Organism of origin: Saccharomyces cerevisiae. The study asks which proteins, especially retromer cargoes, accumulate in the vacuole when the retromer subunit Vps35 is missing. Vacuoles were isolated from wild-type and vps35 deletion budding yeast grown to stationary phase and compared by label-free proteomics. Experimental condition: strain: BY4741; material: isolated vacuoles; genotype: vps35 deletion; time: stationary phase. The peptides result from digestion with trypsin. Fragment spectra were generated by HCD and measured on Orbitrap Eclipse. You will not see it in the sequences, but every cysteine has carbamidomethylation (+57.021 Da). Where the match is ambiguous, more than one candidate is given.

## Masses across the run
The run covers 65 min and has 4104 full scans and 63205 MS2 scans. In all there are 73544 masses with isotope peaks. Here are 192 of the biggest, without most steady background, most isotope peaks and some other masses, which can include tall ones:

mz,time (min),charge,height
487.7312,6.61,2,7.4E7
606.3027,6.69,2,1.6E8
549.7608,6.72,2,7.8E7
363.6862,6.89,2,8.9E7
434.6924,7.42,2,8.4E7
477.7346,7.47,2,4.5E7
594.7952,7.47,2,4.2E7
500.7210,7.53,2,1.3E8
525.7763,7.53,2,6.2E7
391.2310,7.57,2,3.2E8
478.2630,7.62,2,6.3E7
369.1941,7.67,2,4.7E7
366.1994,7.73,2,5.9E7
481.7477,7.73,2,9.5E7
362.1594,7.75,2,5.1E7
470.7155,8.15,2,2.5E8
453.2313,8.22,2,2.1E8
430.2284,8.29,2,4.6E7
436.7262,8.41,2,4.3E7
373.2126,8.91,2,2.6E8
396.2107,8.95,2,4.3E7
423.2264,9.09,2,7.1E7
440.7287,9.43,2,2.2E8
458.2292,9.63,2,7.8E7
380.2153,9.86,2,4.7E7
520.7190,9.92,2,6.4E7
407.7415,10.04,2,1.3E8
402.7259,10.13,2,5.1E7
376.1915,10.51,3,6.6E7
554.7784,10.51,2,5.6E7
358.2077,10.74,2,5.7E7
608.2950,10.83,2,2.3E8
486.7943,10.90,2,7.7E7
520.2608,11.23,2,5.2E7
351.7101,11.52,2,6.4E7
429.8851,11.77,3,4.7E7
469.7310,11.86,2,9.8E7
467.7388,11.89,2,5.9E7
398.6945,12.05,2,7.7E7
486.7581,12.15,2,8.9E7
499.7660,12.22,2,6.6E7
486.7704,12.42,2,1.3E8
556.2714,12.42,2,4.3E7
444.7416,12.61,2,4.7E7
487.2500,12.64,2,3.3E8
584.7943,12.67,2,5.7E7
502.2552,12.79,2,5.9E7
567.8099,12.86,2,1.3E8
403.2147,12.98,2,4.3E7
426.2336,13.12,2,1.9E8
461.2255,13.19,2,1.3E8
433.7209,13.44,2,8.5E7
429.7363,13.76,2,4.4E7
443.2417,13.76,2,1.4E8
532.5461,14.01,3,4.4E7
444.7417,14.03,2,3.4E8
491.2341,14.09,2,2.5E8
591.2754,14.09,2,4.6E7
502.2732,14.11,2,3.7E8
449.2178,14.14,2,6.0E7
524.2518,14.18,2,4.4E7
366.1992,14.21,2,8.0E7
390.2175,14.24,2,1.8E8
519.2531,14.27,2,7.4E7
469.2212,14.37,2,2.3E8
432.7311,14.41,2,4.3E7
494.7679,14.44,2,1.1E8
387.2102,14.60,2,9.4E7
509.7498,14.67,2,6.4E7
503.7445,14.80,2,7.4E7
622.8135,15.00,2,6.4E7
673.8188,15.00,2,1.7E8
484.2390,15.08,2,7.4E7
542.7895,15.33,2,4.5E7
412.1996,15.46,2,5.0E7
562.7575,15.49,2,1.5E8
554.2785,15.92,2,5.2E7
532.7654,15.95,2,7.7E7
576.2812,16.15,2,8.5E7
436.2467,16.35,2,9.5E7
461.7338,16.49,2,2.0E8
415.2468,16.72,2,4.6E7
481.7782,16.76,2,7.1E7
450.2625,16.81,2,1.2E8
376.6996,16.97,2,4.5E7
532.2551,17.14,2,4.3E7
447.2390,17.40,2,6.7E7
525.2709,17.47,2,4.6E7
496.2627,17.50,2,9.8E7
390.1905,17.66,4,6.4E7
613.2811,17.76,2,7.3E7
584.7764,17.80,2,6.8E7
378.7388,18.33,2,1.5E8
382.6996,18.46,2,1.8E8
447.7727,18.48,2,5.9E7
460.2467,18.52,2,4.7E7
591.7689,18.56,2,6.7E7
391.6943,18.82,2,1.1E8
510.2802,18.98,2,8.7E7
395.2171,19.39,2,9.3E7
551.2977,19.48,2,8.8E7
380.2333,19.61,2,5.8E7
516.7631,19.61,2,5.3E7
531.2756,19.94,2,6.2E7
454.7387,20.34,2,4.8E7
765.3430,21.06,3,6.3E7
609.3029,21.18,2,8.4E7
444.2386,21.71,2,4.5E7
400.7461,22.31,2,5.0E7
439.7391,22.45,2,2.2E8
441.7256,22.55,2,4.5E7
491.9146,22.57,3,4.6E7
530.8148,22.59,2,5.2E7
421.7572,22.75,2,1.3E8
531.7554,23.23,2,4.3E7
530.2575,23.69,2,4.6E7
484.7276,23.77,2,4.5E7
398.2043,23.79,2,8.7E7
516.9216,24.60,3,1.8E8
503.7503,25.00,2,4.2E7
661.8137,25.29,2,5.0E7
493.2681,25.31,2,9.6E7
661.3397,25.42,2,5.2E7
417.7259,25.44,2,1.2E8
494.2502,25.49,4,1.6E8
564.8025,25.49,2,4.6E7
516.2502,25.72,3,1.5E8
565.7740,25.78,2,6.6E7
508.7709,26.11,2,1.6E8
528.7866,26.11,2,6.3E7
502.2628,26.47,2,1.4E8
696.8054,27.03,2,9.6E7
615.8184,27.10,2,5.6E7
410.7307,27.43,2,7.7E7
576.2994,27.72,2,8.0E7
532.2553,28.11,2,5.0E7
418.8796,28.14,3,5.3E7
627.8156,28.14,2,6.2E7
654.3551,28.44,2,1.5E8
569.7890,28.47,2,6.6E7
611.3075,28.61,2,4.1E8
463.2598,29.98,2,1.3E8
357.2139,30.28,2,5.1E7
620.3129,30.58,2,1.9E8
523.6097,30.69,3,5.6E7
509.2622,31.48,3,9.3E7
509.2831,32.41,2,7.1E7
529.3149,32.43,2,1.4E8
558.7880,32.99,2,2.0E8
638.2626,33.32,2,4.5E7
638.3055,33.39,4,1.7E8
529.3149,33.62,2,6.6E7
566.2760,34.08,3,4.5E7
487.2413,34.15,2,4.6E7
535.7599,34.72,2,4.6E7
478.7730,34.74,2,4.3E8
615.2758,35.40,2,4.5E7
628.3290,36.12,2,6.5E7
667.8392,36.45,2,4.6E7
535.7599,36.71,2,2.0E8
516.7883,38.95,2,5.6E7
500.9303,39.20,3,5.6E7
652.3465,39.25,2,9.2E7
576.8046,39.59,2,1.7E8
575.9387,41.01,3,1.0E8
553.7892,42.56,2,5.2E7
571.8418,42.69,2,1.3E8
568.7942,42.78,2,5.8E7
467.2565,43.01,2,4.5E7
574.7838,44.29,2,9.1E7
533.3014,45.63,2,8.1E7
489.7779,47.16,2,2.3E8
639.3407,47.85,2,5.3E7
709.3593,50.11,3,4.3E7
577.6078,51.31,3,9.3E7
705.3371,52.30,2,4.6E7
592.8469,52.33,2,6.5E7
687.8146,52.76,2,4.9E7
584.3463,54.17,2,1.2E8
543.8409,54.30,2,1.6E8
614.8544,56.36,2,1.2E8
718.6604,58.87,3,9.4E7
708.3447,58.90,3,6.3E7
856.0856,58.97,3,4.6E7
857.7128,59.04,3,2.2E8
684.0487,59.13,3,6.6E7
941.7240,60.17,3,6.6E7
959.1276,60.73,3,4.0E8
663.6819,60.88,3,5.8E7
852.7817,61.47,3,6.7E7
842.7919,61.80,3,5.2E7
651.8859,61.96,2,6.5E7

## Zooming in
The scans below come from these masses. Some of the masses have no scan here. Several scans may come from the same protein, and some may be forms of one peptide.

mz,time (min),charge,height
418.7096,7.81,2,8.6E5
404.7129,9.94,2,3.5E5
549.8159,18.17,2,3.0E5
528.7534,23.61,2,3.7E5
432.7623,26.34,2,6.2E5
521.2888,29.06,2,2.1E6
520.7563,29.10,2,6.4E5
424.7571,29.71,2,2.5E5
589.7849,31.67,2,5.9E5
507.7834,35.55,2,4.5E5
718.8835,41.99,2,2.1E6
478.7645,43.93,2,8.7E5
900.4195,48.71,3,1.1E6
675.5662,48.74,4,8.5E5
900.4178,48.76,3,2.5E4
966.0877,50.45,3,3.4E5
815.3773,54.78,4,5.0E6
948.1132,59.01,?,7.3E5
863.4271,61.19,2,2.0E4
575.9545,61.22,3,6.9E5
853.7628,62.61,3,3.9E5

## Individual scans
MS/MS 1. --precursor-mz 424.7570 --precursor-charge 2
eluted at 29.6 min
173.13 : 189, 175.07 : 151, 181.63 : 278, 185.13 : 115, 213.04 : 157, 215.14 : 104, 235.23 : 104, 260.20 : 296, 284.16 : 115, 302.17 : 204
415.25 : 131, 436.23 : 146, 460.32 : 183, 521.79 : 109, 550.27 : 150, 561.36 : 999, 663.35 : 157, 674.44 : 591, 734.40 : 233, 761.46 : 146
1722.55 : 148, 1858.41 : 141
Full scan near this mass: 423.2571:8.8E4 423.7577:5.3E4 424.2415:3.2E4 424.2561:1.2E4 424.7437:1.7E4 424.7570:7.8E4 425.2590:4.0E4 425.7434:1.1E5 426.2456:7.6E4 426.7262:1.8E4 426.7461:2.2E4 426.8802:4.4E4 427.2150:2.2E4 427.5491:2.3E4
Fragment assignments: 175.07 [b2]; 215.14 [int IT]; 260.20 [y2]; 284.16 [int SIT-18]; 302.17 [int SIT]; 415.25 [int ITSI]; 460.32 [y4]; 561.36 [y5]; 674.44 [y6]
Candidates:
- SSITSILK: 0.99
Protein: Outer spore wall protein 7 (OSW7, P43611)

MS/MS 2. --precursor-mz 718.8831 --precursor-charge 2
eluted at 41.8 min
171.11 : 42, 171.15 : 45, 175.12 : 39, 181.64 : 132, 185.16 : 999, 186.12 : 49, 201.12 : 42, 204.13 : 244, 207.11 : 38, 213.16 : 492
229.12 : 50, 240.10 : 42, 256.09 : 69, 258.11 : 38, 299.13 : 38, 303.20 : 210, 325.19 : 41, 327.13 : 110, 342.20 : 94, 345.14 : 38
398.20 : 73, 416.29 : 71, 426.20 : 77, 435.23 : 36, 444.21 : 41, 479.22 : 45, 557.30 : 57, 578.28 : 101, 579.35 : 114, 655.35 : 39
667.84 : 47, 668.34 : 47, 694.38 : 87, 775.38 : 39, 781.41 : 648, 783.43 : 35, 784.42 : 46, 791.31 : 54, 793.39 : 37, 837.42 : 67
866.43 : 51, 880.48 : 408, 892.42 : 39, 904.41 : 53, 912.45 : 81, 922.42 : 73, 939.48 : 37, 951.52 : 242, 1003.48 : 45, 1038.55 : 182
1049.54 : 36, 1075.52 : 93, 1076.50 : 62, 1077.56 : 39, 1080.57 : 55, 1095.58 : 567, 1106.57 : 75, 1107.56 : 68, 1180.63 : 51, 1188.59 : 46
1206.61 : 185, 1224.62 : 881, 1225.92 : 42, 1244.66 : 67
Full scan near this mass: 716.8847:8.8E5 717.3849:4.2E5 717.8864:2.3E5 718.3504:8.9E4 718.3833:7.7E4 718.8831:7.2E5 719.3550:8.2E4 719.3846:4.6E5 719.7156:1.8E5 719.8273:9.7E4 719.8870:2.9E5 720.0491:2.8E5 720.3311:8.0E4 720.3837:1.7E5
Fragment assignments: 171.11 [int AV]; 185.16 [a2]; 186.12 [y2-18]; 201.12 [int VE-28]; 204.13 [y2]; 213.16 [b2]; 229.12 [int VE]; 303.20 [y3]; 342.20 [b3]; 345.14 [int EGSA]; 416.29 [y4]; 479.22 [int SDYL]; 557.30 [b6]; 579.35 [y5]; 694.38 [y6]; 781.41 [y7]; 880.48 [y8]; 951.52 [y9]; 1003.48 [b10-18]; 1038.55 [y10]; 1077.56 [y11-18]; 1095.58 [y11]; 1206.61 [y12-18]; 1224.62 [y12]
Candidates:
- LVEGSAVSDYLVGK: 0.99
Protein: Outer spore wall protein 7 (OSW7, P43611)

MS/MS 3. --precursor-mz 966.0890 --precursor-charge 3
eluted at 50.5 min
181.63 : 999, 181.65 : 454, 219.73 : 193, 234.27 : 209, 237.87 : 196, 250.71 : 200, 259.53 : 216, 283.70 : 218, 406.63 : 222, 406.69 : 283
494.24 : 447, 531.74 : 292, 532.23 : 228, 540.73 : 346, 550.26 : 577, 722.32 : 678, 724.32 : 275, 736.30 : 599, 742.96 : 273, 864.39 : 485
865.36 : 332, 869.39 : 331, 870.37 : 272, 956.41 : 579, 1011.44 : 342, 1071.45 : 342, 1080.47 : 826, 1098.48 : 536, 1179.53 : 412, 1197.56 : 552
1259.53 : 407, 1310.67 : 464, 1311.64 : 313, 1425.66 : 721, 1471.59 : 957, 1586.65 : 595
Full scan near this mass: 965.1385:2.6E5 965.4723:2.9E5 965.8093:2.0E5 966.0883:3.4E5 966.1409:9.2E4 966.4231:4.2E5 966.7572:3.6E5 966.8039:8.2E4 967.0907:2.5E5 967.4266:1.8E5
Fragment assignments: 494.24 [b4]; 540.73 [b10-18^2]; 550.26 [y6]; 722.32 [y8]; 736.30 [y15^2]; 864.39 [b8]; 869.39 [y9]; 956.41 [y10]; 1011.44 [b9]; 1071.45 [y11]; 1080.47 [b10-18]; 1098.48 [b10]; 1179.53 [b11-18]; 1197.56 [b11]; 1259.53 [y13]; 1425.66 [b13]; 1471.59 [y15]; 1586.65 [y16]
Candidates:
- LHENPDGTFSVIDPDSTDSFGDGMGSAK: 0.90
Protein: Transcription factor SFP1 (SFP1, P32432)

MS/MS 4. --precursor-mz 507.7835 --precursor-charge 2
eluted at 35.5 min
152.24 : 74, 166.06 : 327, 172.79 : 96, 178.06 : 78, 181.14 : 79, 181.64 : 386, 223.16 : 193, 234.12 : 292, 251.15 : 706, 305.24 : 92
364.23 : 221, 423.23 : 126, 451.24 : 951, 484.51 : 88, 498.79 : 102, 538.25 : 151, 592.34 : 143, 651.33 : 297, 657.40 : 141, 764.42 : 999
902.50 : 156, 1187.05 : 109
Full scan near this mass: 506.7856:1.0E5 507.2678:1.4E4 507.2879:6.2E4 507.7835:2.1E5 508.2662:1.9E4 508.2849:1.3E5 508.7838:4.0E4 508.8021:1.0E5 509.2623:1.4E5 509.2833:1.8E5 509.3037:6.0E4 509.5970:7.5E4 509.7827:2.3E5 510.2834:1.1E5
Fragment assignments: 223.16 [a2]; 251.15 [b2]; 364.23 [b3]; 423.23 [y3]; 451.24 [y7^2]; 538.25 [y4]; 592.34 [b5]; 651.33 [y5]; 764.42 [y6]
Candidates:
- IHLLDFEK: 0.99
Protein: Outer spore wall protein 7 (OSW7, P43611)

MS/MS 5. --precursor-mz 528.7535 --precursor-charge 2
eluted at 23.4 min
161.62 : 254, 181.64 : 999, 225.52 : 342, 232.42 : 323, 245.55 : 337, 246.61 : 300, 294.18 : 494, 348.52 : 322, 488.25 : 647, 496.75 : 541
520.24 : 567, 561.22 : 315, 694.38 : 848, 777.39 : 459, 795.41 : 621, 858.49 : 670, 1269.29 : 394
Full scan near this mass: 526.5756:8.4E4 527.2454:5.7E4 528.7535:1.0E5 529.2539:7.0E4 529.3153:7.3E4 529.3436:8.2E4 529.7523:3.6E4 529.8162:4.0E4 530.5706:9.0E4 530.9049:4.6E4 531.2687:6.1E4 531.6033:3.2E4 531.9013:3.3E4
Fragment assignments: 294.18 [y2]; 496.75 [precursor-64^2]; 520.24 [precursor-17^2]; 694.38 [y6]; 795.41 [y7]
Candidates:
- M(ox)NTADTLFK: 0.90
Protein: Outer spore wall protein 7 (OSW7, P43611)

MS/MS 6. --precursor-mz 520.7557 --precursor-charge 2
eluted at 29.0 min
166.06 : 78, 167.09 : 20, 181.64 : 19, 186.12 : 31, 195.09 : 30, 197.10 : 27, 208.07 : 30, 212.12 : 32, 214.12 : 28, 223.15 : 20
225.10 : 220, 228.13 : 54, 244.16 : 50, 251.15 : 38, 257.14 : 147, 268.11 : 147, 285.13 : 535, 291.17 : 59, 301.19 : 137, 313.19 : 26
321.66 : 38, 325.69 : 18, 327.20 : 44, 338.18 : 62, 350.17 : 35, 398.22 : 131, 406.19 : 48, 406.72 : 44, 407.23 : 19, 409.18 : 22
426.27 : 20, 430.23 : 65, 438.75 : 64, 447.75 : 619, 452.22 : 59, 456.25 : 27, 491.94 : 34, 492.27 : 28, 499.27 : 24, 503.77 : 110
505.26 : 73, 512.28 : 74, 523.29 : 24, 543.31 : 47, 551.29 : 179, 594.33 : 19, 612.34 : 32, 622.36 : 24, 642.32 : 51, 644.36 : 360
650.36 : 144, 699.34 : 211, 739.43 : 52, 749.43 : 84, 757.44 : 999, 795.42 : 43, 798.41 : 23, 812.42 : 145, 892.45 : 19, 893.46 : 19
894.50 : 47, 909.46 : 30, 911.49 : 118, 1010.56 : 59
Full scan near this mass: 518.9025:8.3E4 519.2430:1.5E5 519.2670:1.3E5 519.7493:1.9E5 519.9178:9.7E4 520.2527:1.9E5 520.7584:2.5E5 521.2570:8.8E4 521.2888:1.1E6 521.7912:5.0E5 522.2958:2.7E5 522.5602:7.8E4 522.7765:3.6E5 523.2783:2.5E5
Fragment assignments: 398.22 [y7^2]; 795.42 [y7]; 892.45 [y8-17]; 893.46 [y8-17 iso1]; 909.46 [y8]
Candidates:
- MNTADTLFK: 0.90
Protein: Outer spore wall protein 7 (OSW7, P43611)
Likely co-fragmented peptide: FHLTIEGPK, 2+, precursor 521.29. Ions: 244.16 [y2]; 285.13 [b2]; 301.19 [y3]; 430.23 [y4]; 499.27 [b4]; 543.31 [y5]; 644.36 [y6]; 757.44 [y7]; 798.41 [b7]

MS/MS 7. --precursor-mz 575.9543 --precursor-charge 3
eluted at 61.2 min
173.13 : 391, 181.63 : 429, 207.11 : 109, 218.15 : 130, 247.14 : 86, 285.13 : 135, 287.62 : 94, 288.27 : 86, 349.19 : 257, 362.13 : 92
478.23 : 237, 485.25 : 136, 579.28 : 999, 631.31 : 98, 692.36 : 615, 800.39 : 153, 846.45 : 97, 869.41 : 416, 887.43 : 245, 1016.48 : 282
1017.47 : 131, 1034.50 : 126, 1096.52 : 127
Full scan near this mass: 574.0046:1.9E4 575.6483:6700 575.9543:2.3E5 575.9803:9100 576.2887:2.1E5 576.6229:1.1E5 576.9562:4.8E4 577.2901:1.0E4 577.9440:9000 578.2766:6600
Fragment assignments: 173.13 [a2]; 218.15 [y2]; 349.19 [y3]; 478.23 [y4]; 485.25 [b4]; 579.28 [y5]; 692.36 [y6]; 800.39 [b7]; 869.41 [b8-18]; 887.43 [b8]; 1016.48 [b9-18]; 1034.50 [b9]
Candidates:
- SLFHSLDSFLTEMAK: 0.99
Protein: Outer spore wall protein 7 (OSW7, P43611)

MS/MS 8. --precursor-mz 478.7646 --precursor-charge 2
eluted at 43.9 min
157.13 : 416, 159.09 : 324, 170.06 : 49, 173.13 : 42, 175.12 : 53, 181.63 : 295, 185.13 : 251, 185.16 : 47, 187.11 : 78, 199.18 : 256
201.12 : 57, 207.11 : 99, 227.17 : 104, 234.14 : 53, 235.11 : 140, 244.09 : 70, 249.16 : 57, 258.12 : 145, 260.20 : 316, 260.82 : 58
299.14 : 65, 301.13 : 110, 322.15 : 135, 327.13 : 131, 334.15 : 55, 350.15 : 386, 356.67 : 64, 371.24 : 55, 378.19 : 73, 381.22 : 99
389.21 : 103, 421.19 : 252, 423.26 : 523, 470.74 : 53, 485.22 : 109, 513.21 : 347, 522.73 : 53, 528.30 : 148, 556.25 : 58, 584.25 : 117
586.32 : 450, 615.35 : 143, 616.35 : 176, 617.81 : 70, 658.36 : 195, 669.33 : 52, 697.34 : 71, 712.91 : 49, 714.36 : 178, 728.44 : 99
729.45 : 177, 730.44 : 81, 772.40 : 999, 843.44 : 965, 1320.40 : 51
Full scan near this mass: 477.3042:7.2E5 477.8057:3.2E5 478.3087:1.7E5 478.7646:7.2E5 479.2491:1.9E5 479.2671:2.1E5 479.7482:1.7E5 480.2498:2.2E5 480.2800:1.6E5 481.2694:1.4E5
Fragment assignments: 157.13 [a2]; 159.09 [imm(W)]; 185.13 [b2]; 258.12 [int AW]; 260.20 [y2]; 299.14 [int YY-28]; 322.15 [int WY-28]; 327.13 [int YY]; 350.15 [int WY]; 378.19 [y5-17^2]; 421.19 [int AWY]; 423.26 [y3]; 513.21 [int WYY]; 584.25 [int AWYY]; 586.32 [y4]; 772.40 [y5]; 843.44 [y6]
Candidates:
- IAWYYLK: 0.99
Protein: Outer spore wall protein 7 (OSW7, P43611)

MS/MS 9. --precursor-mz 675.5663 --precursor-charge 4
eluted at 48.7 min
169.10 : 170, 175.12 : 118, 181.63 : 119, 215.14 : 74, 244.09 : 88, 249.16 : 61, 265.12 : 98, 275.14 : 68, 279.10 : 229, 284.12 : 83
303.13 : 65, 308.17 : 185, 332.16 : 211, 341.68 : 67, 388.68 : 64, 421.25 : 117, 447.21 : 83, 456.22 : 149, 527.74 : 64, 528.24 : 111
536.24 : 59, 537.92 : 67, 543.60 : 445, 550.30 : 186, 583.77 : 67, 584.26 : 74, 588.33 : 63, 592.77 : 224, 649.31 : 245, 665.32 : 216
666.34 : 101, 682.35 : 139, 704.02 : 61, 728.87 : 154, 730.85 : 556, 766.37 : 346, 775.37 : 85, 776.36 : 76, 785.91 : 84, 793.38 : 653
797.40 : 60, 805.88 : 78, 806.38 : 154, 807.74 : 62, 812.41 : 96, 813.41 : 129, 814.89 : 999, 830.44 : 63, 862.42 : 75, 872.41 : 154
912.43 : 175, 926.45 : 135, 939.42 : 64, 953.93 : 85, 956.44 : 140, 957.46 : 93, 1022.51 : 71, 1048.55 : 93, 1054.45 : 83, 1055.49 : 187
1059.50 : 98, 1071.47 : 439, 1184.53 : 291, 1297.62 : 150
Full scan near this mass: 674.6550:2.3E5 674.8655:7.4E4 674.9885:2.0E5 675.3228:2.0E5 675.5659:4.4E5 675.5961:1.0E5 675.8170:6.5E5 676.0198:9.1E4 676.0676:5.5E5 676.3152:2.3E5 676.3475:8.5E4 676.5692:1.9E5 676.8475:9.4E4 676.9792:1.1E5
Fragment assignments: 169.10 [int PA]; 175.12 [y1]; 244.09 [int DQ]; 279.10 [int YD]; 284.12 [int DPA]; 308.17 [b3]; 332.16 [int PAY]; 388.68 [b7-17^2]; 421.25 [b4]; 536.24 [b9^2]; 543.60 [y13^3]; 550.30 [b5]; 583.77 [y9-18^2]; 584.26 [y9-17^2]; 588.33 [y4]; 592.77 [y9^2]; 649.31 [y10^2]; 665.32 [b6]; 730.85 [y11^2]; 766.37 [y12^2]; 775.37 [b7-18]; 793.38 [b7]; 805.88 [y13-18^2]; 806.38 [y13-17^2]; 812.41 [y6]; 814.89 [y13^2]; 872.41 [y14^2]; 926.45 [y7]; 939.42 [b8-17]; 953.93 [y15^2]; 956.44 [b8]; 1054.45 [b9-17]; 1055.49 [y8]; 1071.47 [b9]; 1184.53 [y9]; 1297.62 [y10]
Candidates:
- GLHLEDQYDPAYIEENHSNWLR: 0.99
Protein: Outer spore wall protein 7 (OSW7, P43611)

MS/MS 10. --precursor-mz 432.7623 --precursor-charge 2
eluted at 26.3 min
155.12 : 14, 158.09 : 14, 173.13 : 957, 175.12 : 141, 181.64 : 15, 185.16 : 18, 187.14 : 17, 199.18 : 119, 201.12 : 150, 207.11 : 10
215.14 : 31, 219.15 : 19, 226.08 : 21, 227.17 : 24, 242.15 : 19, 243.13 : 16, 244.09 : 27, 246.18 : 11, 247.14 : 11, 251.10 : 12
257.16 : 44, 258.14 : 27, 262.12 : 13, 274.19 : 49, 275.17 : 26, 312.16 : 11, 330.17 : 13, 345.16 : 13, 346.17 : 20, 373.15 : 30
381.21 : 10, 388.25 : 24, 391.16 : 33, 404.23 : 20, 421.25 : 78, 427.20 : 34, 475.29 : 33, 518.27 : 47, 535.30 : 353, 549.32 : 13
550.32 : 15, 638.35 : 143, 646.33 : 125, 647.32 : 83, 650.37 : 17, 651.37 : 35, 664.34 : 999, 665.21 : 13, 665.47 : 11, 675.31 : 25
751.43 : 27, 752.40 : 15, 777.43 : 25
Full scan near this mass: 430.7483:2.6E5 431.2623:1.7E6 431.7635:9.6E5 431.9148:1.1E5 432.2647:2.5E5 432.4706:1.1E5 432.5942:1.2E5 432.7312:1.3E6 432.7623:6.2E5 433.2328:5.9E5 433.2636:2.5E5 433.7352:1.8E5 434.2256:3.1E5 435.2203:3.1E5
Fragment assignments: 199.18 [a2]; 227.17 [b2]; 257.16 [y2-18]; 258.14 [y2-17]; 275.17 [y2]; 388.25 [y3]; 475.29 [y4]; 638.35 [y5]; 751.43 [y6]
Candidates:
- LIYSLQK: 0.90
Protein: Low-affinity phosphate transporter PHO91 (PHO91, P27514)

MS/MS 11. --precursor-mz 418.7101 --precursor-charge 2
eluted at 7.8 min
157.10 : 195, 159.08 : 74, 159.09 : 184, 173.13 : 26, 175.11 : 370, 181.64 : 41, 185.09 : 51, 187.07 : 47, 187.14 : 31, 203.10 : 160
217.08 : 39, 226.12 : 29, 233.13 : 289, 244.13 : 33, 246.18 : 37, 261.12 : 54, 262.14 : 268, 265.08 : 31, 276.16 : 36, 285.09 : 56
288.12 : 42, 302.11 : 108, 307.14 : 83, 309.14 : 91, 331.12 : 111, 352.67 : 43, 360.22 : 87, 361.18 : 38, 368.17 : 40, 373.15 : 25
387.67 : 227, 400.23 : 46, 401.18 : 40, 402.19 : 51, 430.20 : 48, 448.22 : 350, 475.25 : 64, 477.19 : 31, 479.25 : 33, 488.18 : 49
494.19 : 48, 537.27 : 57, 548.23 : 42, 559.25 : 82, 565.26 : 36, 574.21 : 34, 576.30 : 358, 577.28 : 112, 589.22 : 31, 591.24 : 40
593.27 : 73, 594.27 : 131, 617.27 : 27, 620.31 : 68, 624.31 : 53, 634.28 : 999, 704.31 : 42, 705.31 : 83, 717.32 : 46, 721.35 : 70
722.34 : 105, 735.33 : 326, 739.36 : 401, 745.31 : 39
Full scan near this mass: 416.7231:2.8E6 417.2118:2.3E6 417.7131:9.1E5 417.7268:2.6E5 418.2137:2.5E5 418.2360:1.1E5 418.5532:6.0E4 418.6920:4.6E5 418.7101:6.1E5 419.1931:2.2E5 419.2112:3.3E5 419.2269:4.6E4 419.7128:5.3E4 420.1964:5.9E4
Fragment assignments: 233.13 [a2]; 246.18 [y2]; 261.12 [b2]; 331.12 [int TDN]; 360.22 [y3]; 475.25 [y4]; 494.19 [int YTDN]; 574.21 [b5-17]; 576.30 [y5]; 591.24 [b5]; 721.35 [y6-18]; 739.36 [y6]
Candidates:
- PYTDNVK: 0.98
Protein: Outer spore wall protein 7 (OSW7, P43611)

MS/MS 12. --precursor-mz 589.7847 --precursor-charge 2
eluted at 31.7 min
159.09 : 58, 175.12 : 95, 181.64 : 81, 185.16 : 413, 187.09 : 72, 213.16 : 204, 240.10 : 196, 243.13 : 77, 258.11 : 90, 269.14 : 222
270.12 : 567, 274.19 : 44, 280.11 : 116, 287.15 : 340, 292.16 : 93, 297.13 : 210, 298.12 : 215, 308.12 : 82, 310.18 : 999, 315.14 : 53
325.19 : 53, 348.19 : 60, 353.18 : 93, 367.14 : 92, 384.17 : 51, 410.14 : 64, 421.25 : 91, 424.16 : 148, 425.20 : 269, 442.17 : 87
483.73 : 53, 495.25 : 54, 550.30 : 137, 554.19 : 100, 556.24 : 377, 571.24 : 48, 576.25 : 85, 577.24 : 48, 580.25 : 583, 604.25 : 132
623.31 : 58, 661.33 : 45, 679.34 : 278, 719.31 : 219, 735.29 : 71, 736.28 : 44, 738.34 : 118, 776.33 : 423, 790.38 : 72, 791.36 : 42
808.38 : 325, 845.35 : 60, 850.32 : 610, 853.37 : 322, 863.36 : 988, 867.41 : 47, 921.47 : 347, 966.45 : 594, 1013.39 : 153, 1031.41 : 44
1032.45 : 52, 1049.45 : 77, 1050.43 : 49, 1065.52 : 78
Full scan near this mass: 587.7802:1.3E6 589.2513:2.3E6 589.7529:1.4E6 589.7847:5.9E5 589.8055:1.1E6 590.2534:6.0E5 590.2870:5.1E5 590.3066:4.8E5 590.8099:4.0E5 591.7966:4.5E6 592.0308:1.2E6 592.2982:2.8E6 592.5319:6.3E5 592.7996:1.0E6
Fragment assignments: 175.12 [y1]; 240.10 [b2-18]; 258.11 [b2]; 274.19 [y2]; 353.18 [b3-18]; 421.25 [y3]; 550.30 [y4]; 661.33 [y5-18]; 679.34 [y5]; 790.38 [y6-18]; 791.36 [y6-17]; 808.38 [y6]; 921.47 [y7]
Candidates:
- EQLEEEFVR: 0.99
Protein: Outer spore wall protein 7 (OSW7, P43611)

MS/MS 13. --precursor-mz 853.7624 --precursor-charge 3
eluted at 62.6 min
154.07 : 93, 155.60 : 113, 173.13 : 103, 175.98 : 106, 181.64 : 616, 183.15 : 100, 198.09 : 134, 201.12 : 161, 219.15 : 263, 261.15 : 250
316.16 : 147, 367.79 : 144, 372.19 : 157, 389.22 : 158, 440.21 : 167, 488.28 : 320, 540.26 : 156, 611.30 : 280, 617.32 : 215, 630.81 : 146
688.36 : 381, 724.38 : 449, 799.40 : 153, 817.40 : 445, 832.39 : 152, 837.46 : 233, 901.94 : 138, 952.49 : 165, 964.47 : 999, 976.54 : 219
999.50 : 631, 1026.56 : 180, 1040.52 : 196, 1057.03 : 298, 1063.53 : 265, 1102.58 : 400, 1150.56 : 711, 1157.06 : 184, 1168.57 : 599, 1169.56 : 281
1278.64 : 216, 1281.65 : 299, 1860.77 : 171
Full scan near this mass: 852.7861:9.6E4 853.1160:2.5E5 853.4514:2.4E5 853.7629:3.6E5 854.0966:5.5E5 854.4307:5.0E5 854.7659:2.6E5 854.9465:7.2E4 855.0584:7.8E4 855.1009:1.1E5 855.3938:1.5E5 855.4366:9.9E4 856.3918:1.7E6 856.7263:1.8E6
Fragment assignments: 261.15 [y2]; 372.19 [y3-17]; 389.22 [y3]; 488.28 [y4]; 540.26 [b5]; 611.30 [b6]; 617.32 [y5]; 630.81 [y11-18^2]; 688.36 [y6]; 724.38 [b7]; 799.40 [y7-18]; 817.40 [y7]; 837.46 [b8]; 952.49 [b9]; 964.47 [y8]; 1150.56 [y10]; 1168.57 [b11]; 1278.64 [y11]; 1281.65 [b12]
Candidates:
- IHSAMALLDSEIQSVFEAEVQNK: 0.99
Protein: Outer spore wall protein 7 (OSW7, P43611)

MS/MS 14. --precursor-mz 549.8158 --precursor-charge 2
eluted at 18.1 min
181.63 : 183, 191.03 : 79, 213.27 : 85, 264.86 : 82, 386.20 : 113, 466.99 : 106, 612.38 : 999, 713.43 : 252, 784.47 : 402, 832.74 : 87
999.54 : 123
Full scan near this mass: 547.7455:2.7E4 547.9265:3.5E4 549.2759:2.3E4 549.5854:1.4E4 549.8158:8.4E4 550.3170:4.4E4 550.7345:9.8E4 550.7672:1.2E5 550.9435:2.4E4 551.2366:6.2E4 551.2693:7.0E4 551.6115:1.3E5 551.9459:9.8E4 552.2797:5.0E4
Fragment assignments: 386.20 [b4]; 612.38 [y6]; 713.43 [y7]; 784.47 [y8]
Candidates:
- VSQATPVIAGR: 0.90
Protein: Negative cofactor 2 complex subunit alpha (BUR6, P40096)

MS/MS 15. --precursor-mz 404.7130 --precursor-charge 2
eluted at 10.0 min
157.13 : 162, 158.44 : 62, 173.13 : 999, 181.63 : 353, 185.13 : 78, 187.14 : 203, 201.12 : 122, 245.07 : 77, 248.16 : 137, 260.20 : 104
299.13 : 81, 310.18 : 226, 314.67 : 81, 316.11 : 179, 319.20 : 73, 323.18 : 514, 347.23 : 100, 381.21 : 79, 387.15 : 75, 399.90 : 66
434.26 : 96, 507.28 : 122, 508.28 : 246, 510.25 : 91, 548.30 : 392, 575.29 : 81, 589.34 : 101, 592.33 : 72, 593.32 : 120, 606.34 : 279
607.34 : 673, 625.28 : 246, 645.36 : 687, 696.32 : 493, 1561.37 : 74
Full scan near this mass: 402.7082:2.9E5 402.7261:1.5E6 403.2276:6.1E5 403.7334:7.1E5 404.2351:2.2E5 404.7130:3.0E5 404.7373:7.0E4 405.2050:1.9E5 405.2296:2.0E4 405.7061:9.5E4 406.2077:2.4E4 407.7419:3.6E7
Fragment assignments: 260.20 [y2]; 299.13 [int PNS]; 314.67 [y6-17^2]; 323.18 [y6^2]; 347.23 [y3]; 434.26 [y4]; 548.30 [y5]; 645.36 [y6]
Candidates:
- YPNSSLK: 0.99
Protein: Outer spore wall protein 7 (OSW7, P43611)

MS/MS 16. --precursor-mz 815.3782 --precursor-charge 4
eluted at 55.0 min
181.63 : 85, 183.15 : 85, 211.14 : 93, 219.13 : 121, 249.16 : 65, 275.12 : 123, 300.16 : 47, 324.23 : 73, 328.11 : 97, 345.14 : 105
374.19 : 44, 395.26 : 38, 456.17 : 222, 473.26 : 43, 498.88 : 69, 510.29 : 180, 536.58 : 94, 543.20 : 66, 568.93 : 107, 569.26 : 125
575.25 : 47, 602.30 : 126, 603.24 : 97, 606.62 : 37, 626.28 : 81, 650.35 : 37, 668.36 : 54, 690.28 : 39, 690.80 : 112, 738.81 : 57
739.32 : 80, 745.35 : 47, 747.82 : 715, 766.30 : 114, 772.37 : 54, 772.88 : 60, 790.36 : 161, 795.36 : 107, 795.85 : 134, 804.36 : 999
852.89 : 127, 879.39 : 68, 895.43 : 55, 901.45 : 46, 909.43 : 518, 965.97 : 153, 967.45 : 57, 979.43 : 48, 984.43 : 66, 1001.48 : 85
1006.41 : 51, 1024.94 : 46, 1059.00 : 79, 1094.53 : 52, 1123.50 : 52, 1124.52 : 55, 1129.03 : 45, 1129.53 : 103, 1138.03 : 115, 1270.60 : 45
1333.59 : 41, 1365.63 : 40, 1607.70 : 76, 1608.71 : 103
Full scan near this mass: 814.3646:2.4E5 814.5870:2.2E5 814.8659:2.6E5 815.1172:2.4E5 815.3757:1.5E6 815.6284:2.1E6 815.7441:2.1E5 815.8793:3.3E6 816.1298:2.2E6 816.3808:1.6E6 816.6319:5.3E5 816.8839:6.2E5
Fragment assignments: 183.15 [int LP-28]; 211.14 [int LP]; 219.13 [y2]; 275.12 [b2]; 300.16 [int LAD]; 324.23 [int LPL]; 328.11 [int PDD]; 345.14 [int ADAS]; 374.19 [b3]; 395.26 [int PLLA]; 456.17 [int PDDQ]; 473.26 [b4]; 498.88 [b13^3]; 510.29 [int PLLAD]; 536.58 [b14^3]; 568.93 [b15^3]; 569.26 [b15^3 iso1]; 602.30 [b5]; 603.24 [int PDDQF]; 606.62 [b16^3]; 626.28 [b11^2]; 690.80 [b12^2]; 738.81 [b13-18^2]; 739.32 [b13-17^2]; 747.82 [b13^2]; 766.30 [int PDDQFY]; 795.36 [b14-18^2]; 795.85 [b14-17^2]; 804.36 [b14^2]; 852.89 [b15^2]; 909.43 [b16^2]; 965.97 [b17^2]; 984.43 [y8]; 1001.48 [b18^2]; 1059.00 [b19^2]; 1094.53 [b20^2]; 1129.03 [b21-18^2]; 1129.53 [b21-17^2]; 1138.03 [b21^2]; 1365.63 [b25^2]; 1607.70 [b14]; 1608.71 [b14 iso1]
Candidates:
- HHVVEPHDANDENLPLLADASPDDQFYIS: 0.99
Protein: Low-affinity phosphate transporter PHO91 (PHO91, P27514)

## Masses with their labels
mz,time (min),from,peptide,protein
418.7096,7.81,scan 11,PYTDNVK,OSW7
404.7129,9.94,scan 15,YPNSSLK,OSW7
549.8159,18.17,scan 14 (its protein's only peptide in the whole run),VSQATPVIAGR,BUR6 (rests on one peptide)
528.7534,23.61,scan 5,M(ox)NTADTLFK,OSW7
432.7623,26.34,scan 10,LIYSLQK,PHO91
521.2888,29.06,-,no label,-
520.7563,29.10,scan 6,MNTADTLFK,OSW7
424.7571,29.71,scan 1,SSITSILK,OSW7
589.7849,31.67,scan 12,EQLEEEFVR,OSW7
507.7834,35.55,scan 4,IHLLDFEK,OSW7
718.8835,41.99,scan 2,LVEGSAVSDYLVGK,OSW7
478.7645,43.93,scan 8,IAWYYLK,OSW7
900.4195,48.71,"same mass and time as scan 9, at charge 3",GLHLEDQYDPAYIEENHSNWLR,OSW7
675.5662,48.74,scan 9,GLHLEDQYDPAYIEENHSNWLR,OSW7
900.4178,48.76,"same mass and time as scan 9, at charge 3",GLHLEDQYDPAYIEENHSNWLR,OSW7
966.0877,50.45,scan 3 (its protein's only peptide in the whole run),LHENPDGTFSVIDPDSTDSFGDGMGSAK,SFP1 (rests on one peptide)
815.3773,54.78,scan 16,HHVVEPHDANDENLPLLADASPDDQFYIS,PHO91
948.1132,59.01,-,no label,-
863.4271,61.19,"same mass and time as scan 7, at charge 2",SLFHSLDSFLTEMAK,OSW7
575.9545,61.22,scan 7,SLFHSLDSFLTEMAK,OSW7
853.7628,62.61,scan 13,IHSAMALLDSEIQSVFEAEVQNK,OSW7

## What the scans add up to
- Scans 1, 2, 4, 5, 6, 7, 8, 9, 11, 12, 13 and 15: 11 peptides of Outer spore wall protein 7 (OSW7, P43611). These scans cover residues 54-67, 79-85, 124-137, 263-285, 345-352, 356-378, 413-434, 485-493 and 499-507 of its 510 residues.
- Scans 10 and 16: 2 peptides of Low-affinity phosphate transporter PHO91 (PHO91, P27514). These scans cover residues 28-34 and 43-71 of its 894 residues.